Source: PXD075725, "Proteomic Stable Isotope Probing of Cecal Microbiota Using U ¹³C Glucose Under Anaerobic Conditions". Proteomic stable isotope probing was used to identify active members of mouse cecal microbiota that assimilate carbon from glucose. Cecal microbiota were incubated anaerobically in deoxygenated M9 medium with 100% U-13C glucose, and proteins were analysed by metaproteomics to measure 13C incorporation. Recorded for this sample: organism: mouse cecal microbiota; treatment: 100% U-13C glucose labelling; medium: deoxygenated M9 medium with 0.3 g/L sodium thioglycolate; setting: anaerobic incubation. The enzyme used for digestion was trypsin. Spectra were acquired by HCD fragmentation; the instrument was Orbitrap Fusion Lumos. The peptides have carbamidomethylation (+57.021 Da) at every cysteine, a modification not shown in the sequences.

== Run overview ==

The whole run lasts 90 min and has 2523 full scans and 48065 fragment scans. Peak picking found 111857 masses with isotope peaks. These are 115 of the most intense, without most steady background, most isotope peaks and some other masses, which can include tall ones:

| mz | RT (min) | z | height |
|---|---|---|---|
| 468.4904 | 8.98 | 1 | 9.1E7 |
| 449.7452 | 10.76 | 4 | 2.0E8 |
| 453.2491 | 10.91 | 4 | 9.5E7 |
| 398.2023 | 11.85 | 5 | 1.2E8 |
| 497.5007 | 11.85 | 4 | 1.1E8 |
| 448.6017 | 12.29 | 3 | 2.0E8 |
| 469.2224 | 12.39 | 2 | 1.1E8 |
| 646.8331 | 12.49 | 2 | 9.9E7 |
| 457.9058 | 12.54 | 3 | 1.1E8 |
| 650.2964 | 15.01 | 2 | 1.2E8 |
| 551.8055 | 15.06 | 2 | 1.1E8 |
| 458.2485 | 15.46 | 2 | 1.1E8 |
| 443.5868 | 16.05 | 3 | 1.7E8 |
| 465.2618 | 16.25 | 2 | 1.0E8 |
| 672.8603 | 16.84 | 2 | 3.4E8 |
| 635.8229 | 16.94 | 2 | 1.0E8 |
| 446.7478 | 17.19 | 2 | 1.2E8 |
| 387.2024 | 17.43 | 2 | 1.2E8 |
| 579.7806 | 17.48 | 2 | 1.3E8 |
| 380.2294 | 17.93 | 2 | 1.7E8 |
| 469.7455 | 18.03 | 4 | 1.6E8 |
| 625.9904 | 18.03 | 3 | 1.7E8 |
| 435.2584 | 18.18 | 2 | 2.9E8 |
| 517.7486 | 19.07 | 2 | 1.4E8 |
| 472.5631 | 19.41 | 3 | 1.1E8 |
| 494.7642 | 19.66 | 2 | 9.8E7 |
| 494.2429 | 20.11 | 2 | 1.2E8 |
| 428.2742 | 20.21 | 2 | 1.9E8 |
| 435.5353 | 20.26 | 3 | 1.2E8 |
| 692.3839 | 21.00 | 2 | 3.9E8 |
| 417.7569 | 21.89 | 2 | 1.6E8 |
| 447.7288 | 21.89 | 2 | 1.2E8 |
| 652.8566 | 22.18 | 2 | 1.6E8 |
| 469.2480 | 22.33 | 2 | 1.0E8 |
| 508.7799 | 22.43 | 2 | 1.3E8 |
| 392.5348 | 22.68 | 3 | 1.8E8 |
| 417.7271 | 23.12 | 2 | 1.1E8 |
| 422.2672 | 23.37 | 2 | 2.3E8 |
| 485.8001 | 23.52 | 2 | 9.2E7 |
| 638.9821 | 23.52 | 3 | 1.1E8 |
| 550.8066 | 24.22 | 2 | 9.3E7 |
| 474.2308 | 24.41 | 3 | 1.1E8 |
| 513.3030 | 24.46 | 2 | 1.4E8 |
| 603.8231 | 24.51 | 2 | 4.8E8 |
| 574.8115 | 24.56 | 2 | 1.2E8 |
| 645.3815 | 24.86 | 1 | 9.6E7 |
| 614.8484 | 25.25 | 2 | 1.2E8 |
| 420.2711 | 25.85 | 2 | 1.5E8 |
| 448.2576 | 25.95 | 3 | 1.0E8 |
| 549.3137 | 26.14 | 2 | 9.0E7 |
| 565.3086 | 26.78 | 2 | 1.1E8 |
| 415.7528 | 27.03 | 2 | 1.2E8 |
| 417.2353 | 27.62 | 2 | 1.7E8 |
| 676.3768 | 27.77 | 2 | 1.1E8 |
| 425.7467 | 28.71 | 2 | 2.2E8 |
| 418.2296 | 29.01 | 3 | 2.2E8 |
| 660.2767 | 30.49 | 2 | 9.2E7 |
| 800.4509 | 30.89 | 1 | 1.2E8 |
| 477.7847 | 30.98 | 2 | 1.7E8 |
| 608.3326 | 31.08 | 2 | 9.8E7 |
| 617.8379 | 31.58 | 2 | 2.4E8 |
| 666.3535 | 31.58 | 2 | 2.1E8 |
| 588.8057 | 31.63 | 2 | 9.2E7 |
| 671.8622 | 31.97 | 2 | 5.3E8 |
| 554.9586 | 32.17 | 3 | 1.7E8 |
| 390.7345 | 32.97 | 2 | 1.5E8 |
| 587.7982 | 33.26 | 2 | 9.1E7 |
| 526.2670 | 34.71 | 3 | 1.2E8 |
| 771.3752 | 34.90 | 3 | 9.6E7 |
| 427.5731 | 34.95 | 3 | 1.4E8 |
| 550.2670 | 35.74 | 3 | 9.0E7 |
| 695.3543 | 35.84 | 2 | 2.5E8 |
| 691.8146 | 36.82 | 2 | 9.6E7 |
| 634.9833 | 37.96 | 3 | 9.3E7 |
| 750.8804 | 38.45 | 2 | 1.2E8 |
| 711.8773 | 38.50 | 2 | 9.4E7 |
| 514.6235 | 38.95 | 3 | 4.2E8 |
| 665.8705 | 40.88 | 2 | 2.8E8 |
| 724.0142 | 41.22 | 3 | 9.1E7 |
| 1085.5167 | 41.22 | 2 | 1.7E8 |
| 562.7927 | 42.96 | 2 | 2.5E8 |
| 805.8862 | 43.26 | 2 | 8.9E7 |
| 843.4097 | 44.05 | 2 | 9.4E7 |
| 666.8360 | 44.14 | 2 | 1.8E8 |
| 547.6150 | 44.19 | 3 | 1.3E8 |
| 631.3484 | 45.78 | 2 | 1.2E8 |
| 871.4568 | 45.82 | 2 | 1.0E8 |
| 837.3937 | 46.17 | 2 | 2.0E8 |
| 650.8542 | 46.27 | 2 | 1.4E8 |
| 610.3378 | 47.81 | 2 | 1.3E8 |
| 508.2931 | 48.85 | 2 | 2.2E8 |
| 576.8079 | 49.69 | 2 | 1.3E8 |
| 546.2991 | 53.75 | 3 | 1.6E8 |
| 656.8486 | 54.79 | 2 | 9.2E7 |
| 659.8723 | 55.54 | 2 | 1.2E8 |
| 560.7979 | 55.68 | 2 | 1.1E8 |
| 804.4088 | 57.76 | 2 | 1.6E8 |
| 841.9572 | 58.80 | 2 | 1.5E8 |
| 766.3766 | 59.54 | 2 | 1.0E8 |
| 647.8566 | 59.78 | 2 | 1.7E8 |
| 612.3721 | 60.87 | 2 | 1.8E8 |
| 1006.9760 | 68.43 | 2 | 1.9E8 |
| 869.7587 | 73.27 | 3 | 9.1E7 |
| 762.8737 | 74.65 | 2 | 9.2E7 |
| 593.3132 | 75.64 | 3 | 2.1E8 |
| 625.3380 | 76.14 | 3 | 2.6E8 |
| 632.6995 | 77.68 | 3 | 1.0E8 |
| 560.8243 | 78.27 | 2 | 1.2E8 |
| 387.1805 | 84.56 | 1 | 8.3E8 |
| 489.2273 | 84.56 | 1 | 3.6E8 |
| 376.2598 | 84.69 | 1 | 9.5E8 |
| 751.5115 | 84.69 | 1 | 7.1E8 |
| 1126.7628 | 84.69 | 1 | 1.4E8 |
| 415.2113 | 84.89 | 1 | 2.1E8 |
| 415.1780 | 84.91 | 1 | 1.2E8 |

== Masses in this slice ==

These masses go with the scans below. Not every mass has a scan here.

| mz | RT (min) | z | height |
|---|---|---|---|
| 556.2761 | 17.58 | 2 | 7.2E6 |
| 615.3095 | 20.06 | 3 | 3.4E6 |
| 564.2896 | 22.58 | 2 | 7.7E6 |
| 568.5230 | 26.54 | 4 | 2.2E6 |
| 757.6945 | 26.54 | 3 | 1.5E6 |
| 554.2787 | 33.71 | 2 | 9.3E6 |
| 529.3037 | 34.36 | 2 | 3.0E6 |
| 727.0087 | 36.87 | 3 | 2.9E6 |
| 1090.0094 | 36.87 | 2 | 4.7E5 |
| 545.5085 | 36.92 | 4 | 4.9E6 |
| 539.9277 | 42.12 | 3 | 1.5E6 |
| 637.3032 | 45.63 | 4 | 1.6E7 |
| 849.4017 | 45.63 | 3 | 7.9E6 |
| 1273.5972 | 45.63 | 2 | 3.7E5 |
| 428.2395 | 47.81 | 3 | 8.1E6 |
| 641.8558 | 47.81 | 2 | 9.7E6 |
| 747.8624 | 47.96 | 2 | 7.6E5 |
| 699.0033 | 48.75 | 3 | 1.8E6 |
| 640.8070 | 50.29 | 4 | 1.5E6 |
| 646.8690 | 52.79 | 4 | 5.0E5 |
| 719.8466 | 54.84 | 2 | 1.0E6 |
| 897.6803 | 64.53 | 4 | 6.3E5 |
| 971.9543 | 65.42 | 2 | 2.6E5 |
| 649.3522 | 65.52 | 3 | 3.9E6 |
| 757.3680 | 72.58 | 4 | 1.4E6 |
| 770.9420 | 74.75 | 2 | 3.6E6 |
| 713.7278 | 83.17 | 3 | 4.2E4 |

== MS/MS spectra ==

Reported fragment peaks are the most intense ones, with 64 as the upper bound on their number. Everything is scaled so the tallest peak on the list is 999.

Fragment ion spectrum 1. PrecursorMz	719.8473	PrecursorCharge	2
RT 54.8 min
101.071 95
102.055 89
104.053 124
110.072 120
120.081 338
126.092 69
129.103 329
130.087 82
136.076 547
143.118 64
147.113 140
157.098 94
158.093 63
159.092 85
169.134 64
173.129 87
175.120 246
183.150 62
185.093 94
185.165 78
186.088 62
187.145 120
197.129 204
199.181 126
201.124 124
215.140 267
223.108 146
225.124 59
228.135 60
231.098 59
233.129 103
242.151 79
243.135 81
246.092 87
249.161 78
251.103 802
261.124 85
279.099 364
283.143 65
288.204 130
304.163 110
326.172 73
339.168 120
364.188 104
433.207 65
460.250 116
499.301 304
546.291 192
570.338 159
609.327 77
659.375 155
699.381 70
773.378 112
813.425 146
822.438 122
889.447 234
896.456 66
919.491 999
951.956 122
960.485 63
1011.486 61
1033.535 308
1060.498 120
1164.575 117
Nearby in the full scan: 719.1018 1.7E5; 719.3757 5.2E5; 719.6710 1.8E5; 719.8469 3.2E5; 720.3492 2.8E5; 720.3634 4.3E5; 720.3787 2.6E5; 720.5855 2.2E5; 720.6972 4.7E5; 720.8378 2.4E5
Peptide: ELNADGMVVDFTK [0.90]
Peak identities:
| m/z | ion |
|---|---|
| 120.081 | immonium F |
| 129.103 | y1-H2O+ |
| 215.140 | a2+ |
| 147.113 | y1+ |
| 104.053 | immonium M |
| 339.168 | b3-H2O+ |
| 102.055 | a1+ |
| 130.087 | y1-NH3+ |
| 243.135 | b2+ |
| 609.327 | y5+ |
| 896.456 | y8+ |
| 1011.486 | y9+ |
| 225.124 | b2-H2O+ |

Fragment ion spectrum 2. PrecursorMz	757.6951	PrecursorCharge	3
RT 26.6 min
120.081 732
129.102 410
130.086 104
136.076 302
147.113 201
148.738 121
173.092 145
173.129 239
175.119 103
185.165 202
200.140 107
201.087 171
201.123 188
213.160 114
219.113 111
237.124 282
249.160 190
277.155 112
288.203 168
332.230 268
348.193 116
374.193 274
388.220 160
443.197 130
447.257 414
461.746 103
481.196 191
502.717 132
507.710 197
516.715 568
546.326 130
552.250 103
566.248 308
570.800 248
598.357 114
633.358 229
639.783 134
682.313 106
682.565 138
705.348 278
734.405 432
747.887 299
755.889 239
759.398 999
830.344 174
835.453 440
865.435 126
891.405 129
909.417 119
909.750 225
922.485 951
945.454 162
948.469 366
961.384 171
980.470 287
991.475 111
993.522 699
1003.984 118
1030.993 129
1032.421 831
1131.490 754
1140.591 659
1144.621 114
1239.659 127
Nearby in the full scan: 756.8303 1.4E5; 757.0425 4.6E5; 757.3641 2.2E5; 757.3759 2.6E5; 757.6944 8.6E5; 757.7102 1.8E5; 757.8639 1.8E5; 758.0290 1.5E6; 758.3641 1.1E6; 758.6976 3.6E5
Peptide: TYGGHGEQMAVFASTTSVN[Deamidated]GKK [0.99]
Peak identities:
| m/z | ion |
|---|---|
| 922.485 | y9+ |
| 1032.421 | b10+ |
| 1131.490 | b11+ |
| 120.081 | immonium F |
| 993.522 | y10+ |
| 1140.591 | y11+ |
| 516.715 | b10++ |
| 835.453 | y8+ |
| 734.405 | y7+ |
| 447.257 | y4+ |
| 129.102 | y1-H2O+ |
| 566.248 | b11++ |
| 136.076 | immonium Y |
| 237.124 | a2+ |
| 332.230 | y3+ |
| 570.800 | y11++ |
| 633.358 | y6+ |
| 147.113 | y1+ |
| 507.710 | b10-H2O++ |
| 481.196 | b9++ |
| 830.344 | b8+ |
| 961.384 | b9+ |
| 639.783 | b12++ |
| 546.326 | y5+ |
| 1239.659 | y12+ |
| 1003.984 | y20++ |
| 219.113 | int. FA |
| 130.086 | y1-NH3+ |
| 461.746 | y9++ |

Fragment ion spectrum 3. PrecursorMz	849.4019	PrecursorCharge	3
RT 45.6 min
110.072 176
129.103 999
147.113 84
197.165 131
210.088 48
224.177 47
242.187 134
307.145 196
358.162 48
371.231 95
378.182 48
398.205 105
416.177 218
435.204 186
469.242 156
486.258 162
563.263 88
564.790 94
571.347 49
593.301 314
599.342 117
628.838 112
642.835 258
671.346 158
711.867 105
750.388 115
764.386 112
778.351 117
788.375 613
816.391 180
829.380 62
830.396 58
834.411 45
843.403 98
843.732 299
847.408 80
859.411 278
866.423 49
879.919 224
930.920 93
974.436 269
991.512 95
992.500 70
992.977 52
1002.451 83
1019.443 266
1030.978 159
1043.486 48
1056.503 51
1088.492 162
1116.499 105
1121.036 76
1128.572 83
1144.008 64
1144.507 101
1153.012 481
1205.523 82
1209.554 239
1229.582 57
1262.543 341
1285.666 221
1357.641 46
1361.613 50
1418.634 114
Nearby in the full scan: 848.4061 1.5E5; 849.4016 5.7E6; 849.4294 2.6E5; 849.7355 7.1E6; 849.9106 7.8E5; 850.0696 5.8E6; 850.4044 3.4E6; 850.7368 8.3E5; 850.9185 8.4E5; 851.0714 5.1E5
Peptide: KIEDISGFTHGVGWCAPQQGACK [0.99]
Peak identities:
| m/z | ion |
|---|---|
| 129.103 | y1-H2O+ |
| 788.375 | y7+ |
| 1153.012 | y21++ |
| 1262.543 | y11+ |
| 593.301 | b11++ |
| 843.732 | precursor-NH3+++ |
| 859.411 | y8+ |
| 974.436 | y18++ |
| 1019.443 | y9+ |
| 642.835 | b12++ |
| 1209.554 | y22++ |
| 879.919 | b16++ |
| 307.145 | y2+ |
| 435.204 | y4+ |
| 110.072 | immonium H |
| 486.258 | b4+ |
| 1088.492 | y20++ |
| 1030.978 | y19++ |
| 671.346 | b13++ |
| 242.187 | b2+ |
| 599.342 | b5+ |
| 778.351 | y14++ |
| 1418.634 | y13+ |
| 764.386 | b14++ |
| 1144.507 | y21-NH3++ |
| 843.403 | precursor-H2O+++ |
| 371.231 | b3+ |
| 991.512 | b9+ |
| 564.790 | b10++ |
| 930.920 | y17++ |
| 563.263 | y5+ |
| 147.113 | y1+ |
| 1128.572 | b10+ |
| 1205.523 | y10+ |
| 1144.008 | y21-H2O++ |
| 1056.503 | b19++ |
| 1361.613 | y12+ |
| 571.347 | a5+ |
| 358.162 | int. IED |
| 378.182 | y3+ |
| 224.177 | b2-H2O+ |

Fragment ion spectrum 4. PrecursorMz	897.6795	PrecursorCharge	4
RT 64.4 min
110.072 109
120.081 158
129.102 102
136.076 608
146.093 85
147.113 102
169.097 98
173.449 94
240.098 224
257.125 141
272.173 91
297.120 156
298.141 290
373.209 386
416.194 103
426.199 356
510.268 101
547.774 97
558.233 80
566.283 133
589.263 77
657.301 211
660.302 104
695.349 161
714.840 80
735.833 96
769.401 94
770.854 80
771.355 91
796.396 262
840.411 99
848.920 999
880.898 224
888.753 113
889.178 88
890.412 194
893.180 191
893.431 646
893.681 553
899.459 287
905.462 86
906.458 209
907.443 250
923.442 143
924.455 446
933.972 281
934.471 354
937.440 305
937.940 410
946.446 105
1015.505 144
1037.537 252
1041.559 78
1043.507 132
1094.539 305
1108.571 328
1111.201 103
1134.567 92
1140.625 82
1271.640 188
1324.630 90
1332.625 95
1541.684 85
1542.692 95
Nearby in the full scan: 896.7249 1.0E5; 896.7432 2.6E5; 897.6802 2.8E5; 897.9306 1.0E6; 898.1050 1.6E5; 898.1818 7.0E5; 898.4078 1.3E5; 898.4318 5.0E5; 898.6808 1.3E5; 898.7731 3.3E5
Peptide: QQGFNVLHPMGYDAYGLPAEQYAIQTGQHPEK [0.90]
Peak identities:
| m/z | ion |
|---|---|
| 848.920 | y15++ |
| 893.431 | precursor-NH3++++ |
| 136.076 | immonium Y |
| 893.681 | precursor-NH3++++ isotope |
| 937.940 | b17-NH3++ |
| 373.209 | y3+ |
| 426.199 | int. PAEQ |
| 934.471 | y17++ isotope |
| 1108.571 | y10+ |
| 937.440 | b17-H2O++ |
| 298.141 | int. PAE |
| 933.972 | y17++ |
| 796.396 | y7+ |
| 1037.537 | y9+ |
| 907.443 | b8-NH3+ |
| 240.098 | b2-NH3+ |
| 880.898 | b16-H2O++ |
| 657.301 | b6-NH3+ |
| 906.458 | b8-H2O+ |
| 893.180 | precursor-H2O++++ |
| 1271.640 | y11+ |
| 695.349 | y6+ |
| 120.081 | immonium F |
| 297.120 | b3-NH3+ |
| 1015.505 | y18++ |
| 257.125 | b2+ |
| 566.283 | y15+++ |
| 888.753 | y24+++ |
| 110.072 | immonium H |
| 946.446 | b17++ |
| 660.302 | int. PAEQYA |
| 1111.201 | y30+++ |
| 147.113 | y1+ |
| 129.102 | y1-H2O+ |
| 510.268 | y4+ |
| 840.411 | y15-NH3++ |
| 169.097 | int. PA |
| 735.833 | b13-NH3++ |
| 1332.625 | b24++ |
| 1542.692 | b14-NH3+ isotope |
| 769.401 | b7-H2O+ |
| 771.355 | b14-H2O++ isotope |
| 905.462 | y16++ |
| 1541.684 | b14-NH3+ |
| 770.854 | b14-H2O++ |
| 558.233 | b5-NH3+ |
| 589.263 | int. PAEQY |

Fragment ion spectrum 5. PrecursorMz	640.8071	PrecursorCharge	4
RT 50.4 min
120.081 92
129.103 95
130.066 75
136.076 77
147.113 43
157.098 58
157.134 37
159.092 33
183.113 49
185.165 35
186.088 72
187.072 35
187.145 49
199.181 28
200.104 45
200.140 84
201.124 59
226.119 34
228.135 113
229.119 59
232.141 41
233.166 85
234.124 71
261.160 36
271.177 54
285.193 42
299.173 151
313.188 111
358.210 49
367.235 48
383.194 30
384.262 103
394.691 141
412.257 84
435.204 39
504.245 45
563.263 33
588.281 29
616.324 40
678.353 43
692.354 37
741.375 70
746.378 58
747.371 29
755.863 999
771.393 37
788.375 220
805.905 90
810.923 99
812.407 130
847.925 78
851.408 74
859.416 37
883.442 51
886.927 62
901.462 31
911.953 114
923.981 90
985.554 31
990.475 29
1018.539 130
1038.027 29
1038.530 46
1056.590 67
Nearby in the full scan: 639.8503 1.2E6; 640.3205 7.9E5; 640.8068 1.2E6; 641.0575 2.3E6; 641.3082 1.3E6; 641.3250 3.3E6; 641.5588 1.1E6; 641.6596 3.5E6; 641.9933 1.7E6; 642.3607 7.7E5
Peptide: KIE[Methyl]DISGFTHGVGWCAPQQGACK [0.20]; alternatively KIED[Methyl]ISGFTHGVGWCAPQQGACK [0.15]
Peak identities for the leading candidate:
| m/z | ion |
|---|---|
| 788.375 | y7+ |
| 394.691 | y7++ |
| 129.103 | y1-H2O+ |
| 120.081 | immonium F |
| 851.408 | b15++ |
| 886.927 | b16++ |
| 367.235 | b3-H2O+ |
| 147.113 | y1+ |
| 678.353 | b13++ |
| 435.204 | y4+ |
| 859.416 | y8+ |
| 771.393 | b14++ |
| 159.092 | immonium W |
| 563.263 | y5+ |
| 990.475 | b18-H2O++ |

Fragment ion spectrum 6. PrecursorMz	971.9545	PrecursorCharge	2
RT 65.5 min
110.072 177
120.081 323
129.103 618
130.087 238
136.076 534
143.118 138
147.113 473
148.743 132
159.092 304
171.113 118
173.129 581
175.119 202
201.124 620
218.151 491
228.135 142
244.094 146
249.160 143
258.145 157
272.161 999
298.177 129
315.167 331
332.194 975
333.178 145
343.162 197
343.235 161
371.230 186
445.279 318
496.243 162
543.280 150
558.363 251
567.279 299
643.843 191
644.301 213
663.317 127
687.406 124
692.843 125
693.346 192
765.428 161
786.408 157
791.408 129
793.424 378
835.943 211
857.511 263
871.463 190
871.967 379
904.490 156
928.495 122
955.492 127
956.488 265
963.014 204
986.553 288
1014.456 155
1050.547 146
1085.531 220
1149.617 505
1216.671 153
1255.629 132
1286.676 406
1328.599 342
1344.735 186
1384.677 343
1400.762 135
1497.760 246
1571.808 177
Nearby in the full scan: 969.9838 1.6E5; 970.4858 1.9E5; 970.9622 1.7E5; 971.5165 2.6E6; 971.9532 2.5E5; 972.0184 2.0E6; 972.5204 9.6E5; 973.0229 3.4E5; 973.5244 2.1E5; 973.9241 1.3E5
Peptide: none found
Seems to contain ions of: SLAVGDLHYEGLELINAK (2+, m/z 971.52): y1+ 147.113, b2+ 201.124, y2+ 218.151, b3+ 272.161, y3+ 332.194, b4+ 371.230, y4+ 445.279, b6+ 543.280, y5+ 558.363, y6+ 687.406, b8+ 793.424, y8+ 857.511, b9+ 956.488, y9+ 986.553, b10+ 1085.531, y10+ 1149.617, b12+ 1255.629, y11+ 1286.676, b13+ 1384.677, b14+ 1497.760, y14+ 1571.808

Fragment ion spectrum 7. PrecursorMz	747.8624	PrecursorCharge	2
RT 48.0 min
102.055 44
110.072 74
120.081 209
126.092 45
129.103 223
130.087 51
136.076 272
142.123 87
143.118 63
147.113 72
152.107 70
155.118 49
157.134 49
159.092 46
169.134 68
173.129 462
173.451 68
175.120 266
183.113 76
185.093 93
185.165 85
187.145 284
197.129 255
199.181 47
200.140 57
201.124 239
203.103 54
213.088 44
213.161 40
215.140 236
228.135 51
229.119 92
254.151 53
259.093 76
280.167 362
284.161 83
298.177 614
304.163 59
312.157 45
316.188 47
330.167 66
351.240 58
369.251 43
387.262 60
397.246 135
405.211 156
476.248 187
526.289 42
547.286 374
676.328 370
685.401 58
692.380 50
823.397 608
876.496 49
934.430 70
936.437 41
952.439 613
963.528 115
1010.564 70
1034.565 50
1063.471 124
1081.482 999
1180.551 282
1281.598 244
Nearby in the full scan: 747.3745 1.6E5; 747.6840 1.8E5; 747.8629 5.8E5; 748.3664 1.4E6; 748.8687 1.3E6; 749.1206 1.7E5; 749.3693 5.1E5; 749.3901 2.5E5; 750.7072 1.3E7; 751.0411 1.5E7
Peptide: SGSNDASAEFVAALR [0.90]
Peak identities:
| m/z | ion |
|---|---|
| 175.120 | y1+ |
| 120.081 | immonium F |
| 963.528 | y9+ |
| 1034.565 | y10+ |
| 876.496 | y8+ |
| 102.055 | immonium E |

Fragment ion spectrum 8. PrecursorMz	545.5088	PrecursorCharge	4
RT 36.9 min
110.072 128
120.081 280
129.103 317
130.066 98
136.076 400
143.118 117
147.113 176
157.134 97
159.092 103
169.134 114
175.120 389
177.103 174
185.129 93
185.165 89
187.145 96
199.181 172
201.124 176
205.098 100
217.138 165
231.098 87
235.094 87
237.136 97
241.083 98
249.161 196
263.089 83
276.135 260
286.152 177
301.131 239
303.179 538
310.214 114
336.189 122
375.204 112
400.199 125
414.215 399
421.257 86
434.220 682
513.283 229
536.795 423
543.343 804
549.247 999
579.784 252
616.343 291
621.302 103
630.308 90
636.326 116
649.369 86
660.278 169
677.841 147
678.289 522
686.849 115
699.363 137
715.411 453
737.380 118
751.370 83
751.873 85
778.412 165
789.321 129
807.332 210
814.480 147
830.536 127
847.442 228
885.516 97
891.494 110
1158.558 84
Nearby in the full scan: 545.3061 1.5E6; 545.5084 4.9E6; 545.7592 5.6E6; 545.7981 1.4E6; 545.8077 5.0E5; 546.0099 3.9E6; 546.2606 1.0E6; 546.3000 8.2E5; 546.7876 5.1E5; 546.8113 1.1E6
Peptide: IYHVWTDKDITEEDMQR [0.99]
Peak identities:
| m/z | ion |
|---|---|
| 549.247 | y4+ |
| 434.220 | y3+ |
| 303.179 | y2+ |
| 678.289 | y5+ |
| 136.076 | immonium Y |
| 414.215 | b3+ |
| 175.120 | y1+ |
| 579.784 | b9++ |
| 301.131 | int. YH |
| 513.283 | b4+ |
| 807.332 | y6+ |
| 249.161 | a2+ |
| 286.152 | y2-NH3+ |
| 660.278 | y5-H2O+ |
| 677.841 | b11-H2O++ |
| 699.363 | b5+ |
| 789.321 | y6-H2O+ |
| 110.072 | immonium H |
| 400.199 | int. YHV |
| 636.326 | b10++ |
| 686.849 | b11++ |
| 159.092 | immonium W |
| 237.136 | int. HV |
| 231.098 | int. TE |
| 751.873 | b12++ isotope |
| 1158.558 | b9+ |
| 751.370 | b12++ |

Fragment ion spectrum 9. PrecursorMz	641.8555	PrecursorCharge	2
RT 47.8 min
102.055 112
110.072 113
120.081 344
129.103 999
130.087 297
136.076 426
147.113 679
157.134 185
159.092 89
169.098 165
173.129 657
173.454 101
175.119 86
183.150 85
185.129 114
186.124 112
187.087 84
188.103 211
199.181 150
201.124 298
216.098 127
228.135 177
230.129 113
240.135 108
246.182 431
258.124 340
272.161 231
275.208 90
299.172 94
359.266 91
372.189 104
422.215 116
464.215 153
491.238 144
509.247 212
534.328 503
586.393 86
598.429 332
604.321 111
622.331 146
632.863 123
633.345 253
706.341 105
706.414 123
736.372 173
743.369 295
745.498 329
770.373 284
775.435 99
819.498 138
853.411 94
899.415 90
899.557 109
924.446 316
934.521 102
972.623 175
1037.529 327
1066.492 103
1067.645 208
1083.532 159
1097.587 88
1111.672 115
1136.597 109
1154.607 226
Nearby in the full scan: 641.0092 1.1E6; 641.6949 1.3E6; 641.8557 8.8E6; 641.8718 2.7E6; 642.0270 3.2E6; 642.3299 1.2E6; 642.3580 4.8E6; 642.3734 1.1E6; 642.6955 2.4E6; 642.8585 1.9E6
Peptide: KGYDIEFALVK [0.99]
Peak identities:
| m/z | ion |
|---|---|
| 129.103 | y1-H2O+ |
| 147.113 | y1+ |
| 246.182 | y2+ |
| 136.076 | immonium Y |
| 120.081 | immonium F |
| 1037.529 | b9+ |
| 924.446 | b8+ |
| 130.087 | y1-NH3+ |
| 633.345 | precursor-NH3++ |
| 1154.607 | y10+ |
| 169.098 | b2-NH3+ |
| 464.215 | b4+ |
| 819.498 | y7+ |
| 706.414 | y6+ |
| 102.055 | immonium E |
| 186.124 | b2+ |
| 1136.597 | b10+ |
| 706.341 | b6+ |
| 934.521 | y8+ |
| 853.411 | b7+ |
| 359.266 | y3+ |
| 1097.587 | y9+ |
Likely co-fragmented peptide: HGNLSINSENIFPIIKK (3+, m/z 642.03): y2+ 275.208, b4+ 422.215, b5+ 509.247, y5+ 598.429, b6+ 622.331, b7+ 736.372, y6+ 745.498, y8+ 972.623, b10+ 1066.492

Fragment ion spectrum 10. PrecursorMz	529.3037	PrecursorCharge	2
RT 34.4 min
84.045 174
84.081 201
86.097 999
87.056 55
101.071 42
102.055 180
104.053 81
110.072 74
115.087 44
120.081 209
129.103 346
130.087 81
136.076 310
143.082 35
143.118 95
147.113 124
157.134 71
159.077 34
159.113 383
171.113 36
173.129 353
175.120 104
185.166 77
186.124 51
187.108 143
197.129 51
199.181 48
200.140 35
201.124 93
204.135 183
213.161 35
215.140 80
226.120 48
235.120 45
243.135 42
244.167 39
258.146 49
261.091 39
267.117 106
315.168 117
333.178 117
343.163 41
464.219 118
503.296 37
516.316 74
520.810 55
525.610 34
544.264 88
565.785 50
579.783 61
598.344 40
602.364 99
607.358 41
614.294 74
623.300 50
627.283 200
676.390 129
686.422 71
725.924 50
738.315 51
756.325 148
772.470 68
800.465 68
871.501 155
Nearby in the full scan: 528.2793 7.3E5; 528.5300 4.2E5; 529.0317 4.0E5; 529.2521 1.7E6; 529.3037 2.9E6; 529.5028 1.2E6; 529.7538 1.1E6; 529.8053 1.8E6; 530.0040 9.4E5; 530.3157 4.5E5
Peptide: SVANGIDIIR [0.99]
Peak identities:
| m/z | ion |
|---|---|
| 86.097 | immonium L/I |
| 159.113 | a2+ |
| 871.501 | y8+ |
| 187.108 | b2+ |
| 175.120 | y1+ |
| 516.316 | y4+ |
| 686.422 | y6+ |
| 800.465 | y7+ |
| 87.056 | immonium N |
| 258.146 | b3+ |
Likely co-fragmented peptide: DKFSHISTGGGASLEYMEGK (4+, m/z 529.25): y1+ 147.113, y2+ 204.135, y3+ 333.178, y4+ 464.219, y5+ 627.283, y6+ 756.325

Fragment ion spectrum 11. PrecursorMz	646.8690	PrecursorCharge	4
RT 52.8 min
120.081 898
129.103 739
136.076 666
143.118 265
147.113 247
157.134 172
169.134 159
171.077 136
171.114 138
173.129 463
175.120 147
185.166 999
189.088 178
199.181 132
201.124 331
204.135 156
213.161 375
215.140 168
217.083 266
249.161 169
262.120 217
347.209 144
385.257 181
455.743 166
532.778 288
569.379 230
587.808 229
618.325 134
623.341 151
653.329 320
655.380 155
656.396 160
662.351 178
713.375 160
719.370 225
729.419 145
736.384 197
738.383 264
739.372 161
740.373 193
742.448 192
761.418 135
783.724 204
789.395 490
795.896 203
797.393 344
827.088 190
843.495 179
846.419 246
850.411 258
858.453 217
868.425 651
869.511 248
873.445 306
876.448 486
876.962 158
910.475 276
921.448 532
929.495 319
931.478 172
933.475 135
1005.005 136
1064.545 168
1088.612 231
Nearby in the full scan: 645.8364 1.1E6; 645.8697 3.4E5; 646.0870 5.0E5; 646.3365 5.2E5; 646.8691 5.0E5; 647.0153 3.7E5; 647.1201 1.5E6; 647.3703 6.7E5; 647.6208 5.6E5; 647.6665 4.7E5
Peptide: VKVGDGVIATSTLASAATVTPALAKDK [0.60]
Peak identities:
| m/z | ion |
|---|---|
| 129.103 | y1-H2O+ |
| 147.113 | y1+ |
| 742.448 | y7+ |
| 843.495 | y8+ |
| 655.380 | b7+ |
Likely co-fragmented peptide: NRNDSPILVAEDSPLLGK (3+, m/z 646.68): y2+ 204.135, y7+ 729.419, b7+ 797.393, y8+ 858.453, b8+ 910.475, y9+ 929.495

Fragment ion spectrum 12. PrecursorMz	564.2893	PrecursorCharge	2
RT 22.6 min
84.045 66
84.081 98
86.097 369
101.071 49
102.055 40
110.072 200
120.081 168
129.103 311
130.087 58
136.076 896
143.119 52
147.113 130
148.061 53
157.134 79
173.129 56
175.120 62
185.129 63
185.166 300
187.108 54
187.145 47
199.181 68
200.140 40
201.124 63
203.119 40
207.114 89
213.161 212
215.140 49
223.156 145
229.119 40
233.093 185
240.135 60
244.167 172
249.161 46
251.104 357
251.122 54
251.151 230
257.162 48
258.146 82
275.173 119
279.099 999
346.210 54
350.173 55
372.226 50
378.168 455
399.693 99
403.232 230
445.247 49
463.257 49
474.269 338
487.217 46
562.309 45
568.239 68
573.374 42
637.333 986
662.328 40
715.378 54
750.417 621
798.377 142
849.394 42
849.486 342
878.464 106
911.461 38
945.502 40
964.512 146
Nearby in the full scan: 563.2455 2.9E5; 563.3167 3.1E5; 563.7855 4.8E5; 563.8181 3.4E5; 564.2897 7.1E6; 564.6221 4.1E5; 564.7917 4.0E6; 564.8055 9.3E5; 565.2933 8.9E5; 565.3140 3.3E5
Peptide: YDVIYAGAQK [0.99]
Peak identities:
| m/z | ion |
|---|---|
| 279.099 | b2+ |
| 637.333 | y6+ |
| 136.076 | immonium Y |
| 750.417 | y7+ |
| 378.168 | b3+ |
| 86.097 | immonium L/I |
| 251.104 | a2+ |
| 849.486 | y8+ |
| 474.269 | y5+ |
| 129.103 | y1-H2O+ |
| 185.166 | int. VI-CO |
| 403.232 | y4+ |
| 213.161 | int. VI |
| 964.512 | y9+ |
| 147.113 | y1+ |
| 275.173 | y2+ |
| 84.081 | immonium K-NH3 |
| 258.146 | y2-NH3+ |
| 84.045 | immonium Q-NH3 |
| 130.087 | y1-NH3+ |
| 350.173 | a3+ |
| 346.210 | y3+ |
| 101.071 | immonium Q |
| 257.162 | y2-H2O+ |

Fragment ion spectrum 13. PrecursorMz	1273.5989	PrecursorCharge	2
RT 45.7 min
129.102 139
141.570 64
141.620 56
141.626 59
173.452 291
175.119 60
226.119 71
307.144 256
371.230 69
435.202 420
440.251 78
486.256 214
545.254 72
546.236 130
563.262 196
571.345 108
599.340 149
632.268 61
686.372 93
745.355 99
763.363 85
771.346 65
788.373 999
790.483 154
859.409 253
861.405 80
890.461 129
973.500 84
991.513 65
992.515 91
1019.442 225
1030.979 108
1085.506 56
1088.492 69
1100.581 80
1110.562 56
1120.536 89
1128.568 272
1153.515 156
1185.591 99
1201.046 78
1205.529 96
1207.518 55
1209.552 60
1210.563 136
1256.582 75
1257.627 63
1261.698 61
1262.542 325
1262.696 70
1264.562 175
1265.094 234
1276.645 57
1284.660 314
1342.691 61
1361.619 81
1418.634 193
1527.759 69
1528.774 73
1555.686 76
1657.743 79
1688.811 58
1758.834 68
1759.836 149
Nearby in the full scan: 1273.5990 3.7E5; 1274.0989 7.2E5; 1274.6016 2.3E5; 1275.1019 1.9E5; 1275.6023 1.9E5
The same neutral mass as scan 3, at another charge and at about the same time. Recurring here: scan 3's y9+, y10+, y11+, y12+, y13+, y19++, y20++ and y22++.
Peptide: KIEDISGFTHGVGWCAPQQGACK [0.99]
Peak identities:
| m/z | ion |
|---|---|
| 788.373 | y7+ |
| 435.202 | y4+ |
| 1262.542 | y11+ |
| 1284.660 | b12+ |
| 1128.568 | b10+ |
| 307.144 | y2+ |
| 859.409 | y8+ |
| 1265.094 | precursor-NH3++ |
| 1019.442 | y9+ |
| 486.256 | b4+ |
| 563.262 | y5+ |
| 1418.634 | y13+ |
| 599.340 | b5+ |
| 129.102 | y1-H2O+ |
| 546.236 | y5-NH3+ |
| 890.461 | b8+ |
| 571.345 | a5+ |
| 1030.979 | y19++ |
| 1185.591 | b11+ |
| 1205.529 | y10+ |
| 686.372 | b6+ |
| 1120.536 | b21++ |
| 973.500 | b9-H2O+ |
| 1361.619 | y12+ |
| 1100.581 | a10+ |
| 1201.046 | y22-NH3++ |
| 1555.686 | y14+ |
| 1528.774 | b14+ isotope |
| 226.119 | int. PQ |
| 371.230 | b3+ |
| 1527.759 | b14+ |
| 1088.492 | y20++ |
| 1758.834 | b16+ |
| 991.513 | b9+ |
| 771.346 | y7-NH3+ |
| 1209.552 | y22++ |
| 1110.562 | b10-H2O+ |

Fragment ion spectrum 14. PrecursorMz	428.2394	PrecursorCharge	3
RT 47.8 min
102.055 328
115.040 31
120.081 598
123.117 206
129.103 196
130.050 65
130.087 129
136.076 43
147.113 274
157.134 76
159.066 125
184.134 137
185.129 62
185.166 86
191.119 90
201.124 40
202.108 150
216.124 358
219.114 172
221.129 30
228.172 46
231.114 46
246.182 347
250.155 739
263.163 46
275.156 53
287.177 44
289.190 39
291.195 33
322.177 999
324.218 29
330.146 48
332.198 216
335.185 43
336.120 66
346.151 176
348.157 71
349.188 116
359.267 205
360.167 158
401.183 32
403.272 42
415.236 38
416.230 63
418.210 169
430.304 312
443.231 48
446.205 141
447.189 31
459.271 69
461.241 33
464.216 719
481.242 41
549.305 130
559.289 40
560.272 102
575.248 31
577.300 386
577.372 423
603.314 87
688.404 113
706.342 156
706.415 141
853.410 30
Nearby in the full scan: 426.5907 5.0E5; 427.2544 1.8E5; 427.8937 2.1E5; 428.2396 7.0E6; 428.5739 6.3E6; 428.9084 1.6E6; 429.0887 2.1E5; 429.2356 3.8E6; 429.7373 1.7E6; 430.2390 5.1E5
Same neutral mass as scan 9, in a different charge state and at about the same time. Recurring here: that scan's b4+, b6+, b7+, y1+, y2+, y3+ and y6+.
Peptide: KGYDIEFALVK [0.99]
Peak identities:
| m/z | ion |
|---|---|
| 464.216 | b4+ |
| 120.081 | immonium F |
| 577.372 | y5+ |
| 577.300 | b5+ |
| 246.182 | y2+ |
| 102.055 | immonium E |
| 430.304 | y4+ |
| 147.113 | y1+ |
| 332.198 | int. FAL |
| 359.267 | y3+ |
| 129.103 | y1-H2O+ |
| 219.114 | int. FA |
| 706.342 | b6+ |
| 706.415 | y6+ |
| 446.205 | b4-H2O+ |
| 549.305 | y9++ |
| 130.087 | y1-NH3+ |
| 349.188 | b3+ |
| 688.404 | y6-H2O+ |
| 560.272 | b5-NH3+ |
| 191.119 | int. FA-CO |
| 157.134 | int. AL-CO |
| 348.157 | int. EFA |
| 336.120 | int. GYD |
| 185.129 | int. AL |
| 330.146 | int. EFA-H2O |
| 228.172 | y2-H2O+ |
| 136.076 | immonium Y |
| 559.289 | b5-H2O+ |
| 289.190 | y5++ |
| 461.241 | int. IEFA |
| 447.189 | b4-NH3+ |
| 853.410 | b7+ |

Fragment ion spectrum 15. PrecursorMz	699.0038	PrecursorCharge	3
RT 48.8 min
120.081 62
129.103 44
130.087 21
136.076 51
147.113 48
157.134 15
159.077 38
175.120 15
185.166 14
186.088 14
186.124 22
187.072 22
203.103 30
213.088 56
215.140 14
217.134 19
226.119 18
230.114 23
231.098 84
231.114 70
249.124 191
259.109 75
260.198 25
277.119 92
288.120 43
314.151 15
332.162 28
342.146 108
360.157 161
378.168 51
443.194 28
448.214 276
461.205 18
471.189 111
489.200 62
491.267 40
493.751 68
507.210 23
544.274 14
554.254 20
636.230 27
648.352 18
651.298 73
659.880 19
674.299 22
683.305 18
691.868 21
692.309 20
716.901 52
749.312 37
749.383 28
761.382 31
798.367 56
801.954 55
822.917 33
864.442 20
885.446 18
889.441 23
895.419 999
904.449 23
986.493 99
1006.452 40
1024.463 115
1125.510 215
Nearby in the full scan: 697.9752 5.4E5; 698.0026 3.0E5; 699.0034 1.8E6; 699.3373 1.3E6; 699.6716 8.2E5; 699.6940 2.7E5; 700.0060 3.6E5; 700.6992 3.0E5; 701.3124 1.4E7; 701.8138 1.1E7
Peptide: TGEYFDSPVTIGHMHYLK [0.80]; alternatively TGEYFDSPVITGHMHYLK [0.05]
Peak identities for the leading candidate:
| m/z | ion |
|---|---|
| 120.081 | immonium F |
| 136.076 | immonium Y |
| 147.113 | y1+ |
| 129.103 | y1-H2O+ |
| 288.120 | b3+ |
| 159.077 | b2+ |
| 822.917 | y14++ |
| 749.383 | y13++ |
| 260.198 | y2+ |
| 904.449 | y15++ |
| 130.087 | y1-NH3+ |
| 691.868 | y12++ |
| 885.446 | y7+ |
| 648.352 | y11++ |

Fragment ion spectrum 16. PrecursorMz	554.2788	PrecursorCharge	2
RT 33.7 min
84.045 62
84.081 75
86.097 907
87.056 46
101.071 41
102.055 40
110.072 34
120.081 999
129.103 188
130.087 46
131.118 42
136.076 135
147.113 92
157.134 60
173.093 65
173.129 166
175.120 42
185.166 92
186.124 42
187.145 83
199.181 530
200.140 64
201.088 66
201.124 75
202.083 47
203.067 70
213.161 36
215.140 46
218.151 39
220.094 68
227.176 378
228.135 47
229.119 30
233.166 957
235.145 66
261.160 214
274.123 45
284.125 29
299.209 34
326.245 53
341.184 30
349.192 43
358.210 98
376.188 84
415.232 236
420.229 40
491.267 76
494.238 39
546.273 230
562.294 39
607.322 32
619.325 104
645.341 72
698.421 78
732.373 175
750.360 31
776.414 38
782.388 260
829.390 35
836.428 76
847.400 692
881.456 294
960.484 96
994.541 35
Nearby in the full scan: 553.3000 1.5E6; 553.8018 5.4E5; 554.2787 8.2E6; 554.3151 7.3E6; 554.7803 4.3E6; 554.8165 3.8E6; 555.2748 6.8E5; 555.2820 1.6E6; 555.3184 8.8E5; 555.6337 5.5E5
Peptide: FLDSVMGPNK [0.99]
Peak identities:
| m/z | ion |
|---|---|
| 120.081 | immonium F |
| 233.166 | a2+ |
| 86.097 | immonium L/I |
| 847.400 | b8+ |
| 415.232 | y4+ |
| 546.273 | y5+ |
| 261.160 | b2+ |
| 129.103 | y1-H2O+ |
| 732.373 | y7+ |
| 358.210 | y3+ |
| 960.484 | y9+ |
| 147.113 | y1+ |
| 376.188 | b3+ |
| 84.081 | immonium K-NH3 |
| 201.124 | int. LD-CO |
| 645.341 | y6+ |
| 203.067 | int. DS |
| 87.056 | immonium N |
| 130.087 | y1-NH3+ |
| 562.294 | b5+ |
| 829.390 | b8-H2O+ |
| 341.184 | y3-NH3+ |
| 229.119 | int. LD |
Likely co-fragmented peptide: LLVYQAAMAK (2+, m/z 554.32): y2+ 218.151, b2+ 227.176, b3+ 326.245, y3+ 349.192, y4+ 420.229, y5+ 491.267, y6+ 619.325, y7+ 782.388, y8+ 881.456, y9+ 994.541

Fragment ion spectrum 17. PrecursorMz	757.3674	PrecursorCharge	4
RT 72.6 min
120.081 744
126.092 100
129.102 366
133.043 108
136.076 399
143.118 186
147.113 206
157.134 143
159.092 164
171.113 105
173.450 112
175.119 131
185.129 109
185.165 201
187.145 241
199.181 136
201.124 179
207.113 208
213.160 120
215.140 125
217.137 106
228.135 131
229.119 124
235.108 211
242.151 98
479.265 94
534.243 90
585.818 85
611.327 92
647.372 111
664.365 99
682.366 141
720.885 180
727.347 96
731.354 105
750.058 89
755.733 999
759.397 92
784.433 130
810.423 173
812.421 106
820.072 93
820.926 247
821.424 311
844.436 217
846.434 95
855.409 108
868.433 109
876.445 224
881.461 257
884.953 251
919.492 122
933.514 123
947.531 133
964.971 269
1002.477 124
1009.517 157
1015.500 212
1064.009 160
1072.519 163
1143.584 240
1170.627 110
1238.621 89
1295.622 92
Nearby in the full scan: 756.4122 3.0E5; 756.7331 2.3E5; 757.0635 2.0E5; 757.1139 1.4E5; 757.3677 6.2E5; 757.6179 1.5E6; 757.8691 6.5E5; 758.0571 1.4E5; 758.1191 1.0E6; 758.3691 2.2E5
Peptide: FSMSVFALNTCQEANGVSWLHGEVSKK [0.90]
Peak identities:
| m/z | ion |
|---|---|
| 120.081 | immonium F |
| 129.102 | y1-H2O+ |
| 821.424 | y15++ isotope |
| 964.971 | y17++ |
| 884.953 | y16++ |
| 820.926 | y15++ |
| 876.445 | y16-NH3++ |
| 1015.500 | y18++ |
| 235.108 | b2+ |
| 207.113 | a2+ |
| 147.113 | y1+ |
| 720.885 | y13++ |
| 159.092 | immonium W |
| 1072.519 | y19++ |
| 1064.009 | y19-NH3++ |
| 784.433 | y7+ |
| 647.372 | y6+ |
| 1170.627 | y10+ |
| 133.043 | immonium C(cam) |
| 534.243 | b5-H2O+ |
| 585.818 | y10++ |

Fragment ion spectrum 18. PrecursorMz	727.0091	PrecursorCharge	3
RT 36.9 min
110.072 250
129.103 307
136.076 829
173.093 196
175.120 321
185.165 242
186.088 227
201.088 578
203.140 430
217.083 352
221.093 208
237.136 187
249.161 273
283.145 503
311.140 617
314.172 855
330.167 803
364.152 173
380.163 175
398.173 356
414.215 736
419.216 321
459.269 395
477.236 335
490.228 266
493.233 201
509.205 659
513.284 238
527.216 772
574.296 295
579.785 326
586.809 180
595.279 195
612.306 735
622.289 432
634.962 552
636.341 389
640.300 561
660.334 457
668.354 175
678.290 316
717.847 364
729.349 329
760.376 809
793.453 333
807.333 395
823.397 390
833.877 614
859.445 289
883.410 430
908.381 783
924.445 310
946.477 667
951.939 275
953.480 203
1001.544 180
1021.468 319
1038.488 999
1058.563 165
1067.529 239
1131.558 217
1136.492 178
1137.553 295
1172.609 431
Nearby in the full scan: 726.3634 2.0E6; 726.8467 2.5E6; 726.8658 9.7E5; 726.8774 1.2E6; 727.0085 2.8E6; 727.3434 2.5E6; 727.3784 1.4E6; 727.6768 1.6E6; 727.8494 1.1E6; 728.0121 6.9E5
The same neutral mass as scan 8, at another charge and at about the same time. Shared peaks include that scan's b3+, b4+, b9++, y1+, y5+ and y6+.
Peptide: IYHVWTDKDITEEDMQR [0.99]
Peak identities:
| m/z | ion |
|---|---|
| 136.076 | immonium Y |
| 330.167 | int. DIT |
| 908.381 | y7+ |
| 414.215 | b3+ |
| 833.877 | y13++ |
| 634.962 | y15+++ |
| 883.410 | y14++ |
| 807.333 | y6+ |
| 579.785 | b9++ |
| 175.120 | y1+ |
| 1021.468 | y8+ |
| 678.290 | y5+ |
| 951.939 | y15++ |
| 249.161 | a2+ |
| 110.072 | immonium H |
| 513.284 | b4+ |
| 1136.492 | y9+ |

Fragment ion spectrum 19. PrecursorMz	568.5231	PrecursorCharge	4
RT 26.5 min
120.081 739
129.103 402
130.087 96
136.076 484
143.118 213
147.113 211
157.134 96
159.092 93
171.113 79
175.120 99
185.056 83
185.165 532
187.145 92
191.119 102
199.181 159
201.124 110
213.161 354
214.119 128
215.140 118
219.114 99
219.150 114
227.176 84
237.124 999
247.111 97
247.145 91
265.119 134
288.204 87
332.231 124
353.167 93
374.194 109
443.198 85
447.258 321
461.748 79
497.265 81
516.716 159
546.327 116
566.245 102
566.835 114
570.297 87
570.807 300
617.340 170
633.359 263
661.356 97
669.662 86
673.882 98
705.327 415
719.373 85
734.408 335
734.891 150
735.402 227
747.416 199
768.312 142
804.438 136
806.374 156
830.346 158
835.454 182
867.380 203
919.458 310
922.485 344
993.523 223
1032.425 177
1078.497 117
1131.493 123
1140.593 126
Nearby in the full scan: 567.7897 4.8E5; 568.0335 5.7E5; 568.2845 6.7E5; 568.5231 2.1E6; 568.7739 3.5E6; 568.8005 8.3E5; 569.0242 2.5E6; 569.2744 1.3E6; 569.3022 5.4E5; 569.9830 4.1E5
The same neutral mass as scan 2, in a different charge state and at about the same time. Recurring here: scan 2's y6+, y7+, y8+, y9+, y9++, y10+, y11+ and y11++.
Peptide: TYGGHGEQMAVFASTTSVN[Deamidated]GKK [0.99]
Peak identities:
| m/z | ion |
|---|---|
| 237.124 | a2+ |
| 120.081 | immonium F |
| 136.076 | immonium Y |
| 129.103 | y1-H2O+ |
| 922.485 | y9+ |
| 734.408 | y7+ |
| 447.258 | y4+ |
| 570.807 | y11++ |
| 633.359 | y6+ |
| 993.523 | y10+ |
| 143.118 | int. AV-CO |
| 147.113 | y1+ |
| 835.454 | y8+ |
| 1032.425 | b10+ |
| 516.716 | b10++ |
| 830.346 | b8+ |
| 265.119 | b2+ |
| 1140.593 | y11+ |
| 332.231 | y3+ |
| 1131.493 | b11+ |
| 546.327 | y5+ |
| 219.150 | int. VF-CO |
| 191.119 | int. FA-CO |
| 566.245 | b11++ |
| 219.114 | int. FA |
| 247.111 | b2-H2O+ |
| 130.087 | y1-NH3+ |
| 247.145 | int. VF |
| 669.662 | y20+++ |
| 497.265 | y10++ |
| 461.748 | y9++ |
| 171.113 | int. AV |

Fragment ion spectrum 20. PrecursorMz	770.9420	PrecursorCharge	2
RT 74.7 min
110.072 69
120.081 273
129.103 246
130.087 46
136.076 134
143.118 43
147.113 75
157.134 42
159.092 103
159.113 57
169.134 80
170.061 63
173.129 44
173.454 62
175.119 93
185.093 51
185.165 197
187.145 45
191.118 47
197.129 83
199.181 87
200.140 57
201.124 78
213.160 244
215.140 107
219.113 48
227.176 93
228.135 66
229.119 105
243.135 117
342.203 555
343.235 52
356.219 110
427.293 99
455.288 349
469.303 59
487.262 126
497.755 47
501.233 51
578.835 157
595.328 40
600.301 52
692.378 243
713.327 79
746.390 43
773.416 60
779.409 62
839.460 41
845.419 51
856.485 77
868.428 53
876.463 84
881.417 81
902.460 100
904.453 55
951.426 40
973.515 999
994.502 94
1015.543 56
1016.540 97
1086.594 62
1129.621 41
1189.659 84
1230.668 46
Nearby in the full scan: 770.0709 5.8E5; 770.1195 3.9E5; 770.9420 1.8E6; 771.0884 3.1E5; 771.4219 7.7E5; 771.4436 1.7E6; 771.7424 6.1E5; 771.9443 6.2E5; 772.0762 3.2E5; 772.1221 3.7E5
Peptide: IVELLPPSPPFFGK [0.99]
Peak identities:
| m/z | ion |
|---|---|
| 973.515 | y9+ |
| 342.203 | b3+ |
| 455.288 | b4+ |
| 120.081 | immonium F |
| 129.103 | y1-H2O+ |
| 213.160 | b2+ |
| 692.378 | y6+ |
| 185.165 | a2+ |
| 487.262 | y9++ |
| 243.135 | int. EL |
| 356.219 | int. ELL |
| 215.140 | int. EL-CO |
| 229.119 | int. VE |
| 427.293 | a4+ |
| 227.176 | int. LL |
| 199.181 | int. LL-CO |
| 876.463 | y8+ |
| 201.124 | int. VE-CO |
| 147.113 | y1+ |
| 1086.594 | y10+ |
| 779.409 | y7+ |
| 185.093 | int. PS |
| 130.087 | y1-NH3+ |
| 595.328 | y5+ |

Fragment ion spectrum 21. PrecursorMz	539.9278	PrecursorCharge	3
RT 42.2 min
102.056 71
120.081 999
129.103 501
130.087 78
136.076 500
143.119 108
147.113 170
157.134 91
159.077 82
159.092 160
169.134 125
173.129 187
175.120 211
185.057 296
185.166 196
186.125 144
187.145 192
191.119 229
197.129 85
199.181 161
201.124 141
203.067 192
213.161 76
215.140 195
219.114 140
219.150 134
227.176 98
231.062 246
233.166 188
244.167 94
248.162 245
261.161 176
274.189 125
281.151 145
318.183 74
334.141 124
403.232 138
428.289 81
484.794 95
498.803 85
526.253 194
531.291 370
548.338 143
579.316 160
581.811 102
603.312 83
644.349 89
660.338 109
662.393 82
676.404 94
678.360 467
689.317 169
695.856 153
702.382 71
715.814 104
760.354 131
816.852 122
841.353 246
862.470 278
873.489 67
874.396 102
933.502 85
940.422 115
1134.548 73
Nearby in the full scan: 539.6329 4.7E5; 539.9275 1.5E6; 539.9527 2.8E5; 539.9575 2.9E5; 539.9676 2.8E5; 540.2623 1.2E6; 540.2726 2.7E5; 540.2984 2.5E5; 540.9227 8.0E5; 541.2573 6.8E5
Peptide: LTHDMENVFQEVR [0.99]
Peak identities:
| m/z | ion |
|---|---|
| 120.081 | immonium F |
| 678.360 | y5+ |
| 531.291 | y4+ |
| 841.353 | b7+ |
| 175.120 | y1+ |
| 215.140 | b2+ |
| 187.145 | a2+ |
| 403.232 | y3+ |
| 274.189 | y2+ |
| 940.422 | b8+ |
| 197.129 | b2-H2O+ |
| 102.056 | immonium E |

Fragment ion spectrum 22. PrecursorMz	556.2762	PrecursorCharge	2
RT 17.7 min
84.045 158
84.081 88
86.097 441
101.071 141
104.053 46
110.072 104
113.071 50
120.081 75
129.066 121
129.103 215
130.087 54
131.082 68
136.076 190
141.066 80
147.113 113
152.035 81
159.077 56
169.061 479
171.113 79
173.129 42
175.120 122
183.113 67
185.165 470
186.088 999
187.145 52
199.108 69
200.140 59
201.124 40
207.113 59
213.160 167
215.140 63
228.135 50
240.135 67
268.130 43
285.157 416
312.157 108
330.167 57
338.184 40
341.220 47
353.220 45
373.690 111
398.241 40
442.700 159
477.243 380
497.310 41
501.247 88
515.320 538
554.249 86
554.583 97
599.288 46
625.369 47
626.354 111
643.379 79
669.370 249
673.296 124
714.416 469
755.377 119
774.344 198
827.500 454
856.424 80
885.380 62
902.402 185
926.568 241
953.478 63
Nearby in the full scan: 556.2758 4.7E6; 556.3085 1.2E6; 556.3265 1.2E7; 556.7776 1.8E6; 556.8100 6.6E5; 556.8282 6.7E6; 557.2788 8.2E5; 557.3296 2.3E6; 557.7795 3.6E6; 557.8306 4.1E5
Peptide: GTPTGVYGMTK [0.90]
Peak identities:
| m/z | ion |
|---|---|
| 477.243 | y9++ |
| 129.103 | y1-H2O+ |
| 136.076 | immonium Y |
| 755.377 | y7+ |
| 147.113 | y1+ |
| 84.081 | immonium K-NH3 |
| 141.066 | b2-H2O+ |
| 856.424 | y8+ |
| 131.082 | a2+ |
| 953.478 | y9+ |
| 159.077 | b2+ |
| 130.087 | y1-NH3+ |
| 228.135 | a3+ |
| 599.288 | y5+ |
| 104.053 | immonium M |

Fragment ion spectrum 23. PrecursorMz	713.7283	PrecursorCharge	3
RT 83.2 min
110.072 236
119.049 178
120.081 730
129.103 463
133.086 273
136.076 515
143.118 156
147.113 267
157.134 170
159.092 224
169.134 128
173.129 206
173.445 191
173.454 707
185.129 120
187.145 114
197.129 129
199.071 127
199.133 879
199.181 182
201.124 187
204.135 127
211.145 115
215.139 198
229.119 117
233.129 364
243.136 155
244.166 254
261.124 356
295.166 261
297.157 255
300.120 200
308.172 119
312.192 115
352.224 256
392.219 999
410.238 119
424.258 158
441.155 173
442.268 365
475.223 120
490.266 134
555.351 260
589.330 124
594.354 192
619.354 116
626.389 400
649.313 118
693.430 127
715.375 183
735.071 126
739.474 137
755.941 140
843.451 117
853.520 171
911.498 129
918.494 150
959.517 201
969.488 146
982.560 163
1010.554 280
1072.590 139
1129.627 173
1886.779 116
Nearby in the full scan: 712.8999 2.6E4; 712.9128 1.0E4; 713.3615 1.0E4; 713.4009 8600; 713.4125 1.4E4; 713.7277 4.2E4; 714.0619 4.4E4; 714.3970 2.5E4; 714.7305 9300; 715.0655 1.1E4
Peptide: DTTPAQILAVFENLALPTPK [0.99]
Peak identities:
| m/z | ion |
|---|---|
| 120.081 | immonium F |
| 129.103 | y1-H2O+ |
| 626.389 | y6+ |
| 442.268 | y4+ |
| 1010.554 | b10+ |
| 147.113 | y1+ |
| 555.351 | y5+ |
| 297.157 | int. PAQ |
| 244.166 | y2+ |
| 300.120 | b3-H2O+ |
| 1129.627 | y10+ |
| 853.520 | y8+ |
| 982.560 | y9+ |
| 424.258 | y4-H2O+ |
| 739.474 | y7+ |
| 199.071 | b2-H2O+ |
| 410.238 | int. PAQI |
| 312.192 | int. LPT |

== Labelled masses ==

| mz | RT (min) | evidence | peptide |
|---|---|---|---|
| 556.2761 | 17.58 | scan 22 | GTPTGVYGMTK |
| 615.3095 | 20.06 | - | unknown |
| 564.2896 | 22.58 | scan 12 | YDVIYAGAQK |
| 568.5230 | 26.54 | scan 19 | TYGGHGEQMAVFASTTSVN[Deamidated]GKK |
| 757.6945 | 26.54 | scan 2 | TYGGHGEQMAVFASTTSVN[Deamidated]GKK |
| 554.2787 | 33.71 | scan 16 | FLDSVMGPNK |
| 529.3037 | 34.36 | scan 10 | SVANGIDIIR |
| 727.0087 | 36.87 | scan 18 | IYHVWTDKDITEEDMQR |
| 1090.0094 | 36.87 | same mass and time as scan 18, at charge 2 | IYHVWTDKDITEEDMQR |
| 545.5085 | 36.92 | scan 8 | IYHVWTDKDITEEDMQR |
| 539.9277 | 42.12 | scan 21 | LTHDMENVFQEVR |
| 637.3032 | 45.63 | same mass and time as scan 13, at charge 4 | KIEDISGFTHGVGWCAPQQGACK |
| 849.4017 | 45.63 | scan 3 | KIEDISGFTHGVGWCAPQQGACK |
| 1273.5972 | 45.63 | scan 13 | KIEDISGFTHGVGWCAPQQGACK |
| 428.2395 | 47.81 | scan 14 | KGYDIEFALVK |
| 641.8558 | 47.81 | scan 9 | KGYDIEFALVK |
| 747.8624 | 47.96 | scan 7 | SGSNDASAEFVAALR |
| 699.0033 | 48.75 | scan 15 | TGEYFDSPVTIGHMHYLK (uncertain) |
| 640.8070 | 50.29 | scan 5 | KIE[Methyl]DISGFTHGVGWCAPQQGACK (only a guess) |
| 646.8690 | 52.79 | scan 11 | VKVGDGVIATSTLASAATVTPALAKDK (uncertain) |
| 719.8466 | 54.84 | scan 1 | ELNADGMVVDFTK |
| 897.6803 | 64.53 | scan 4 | QQGFNVLHPMGYDAYGLPAEQYAIQTGQHPEK |
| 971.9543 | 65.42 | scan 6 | unknown |
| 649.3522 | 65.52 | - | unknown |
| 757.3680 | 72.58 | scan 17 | FSMSVFALNTCQEANGVSWLHGEVSKK |
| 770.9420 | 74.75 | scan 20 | IVELLPPSPPFFGK |
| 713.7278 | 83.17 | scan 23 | DTTPAQILAVFENLALPTPK |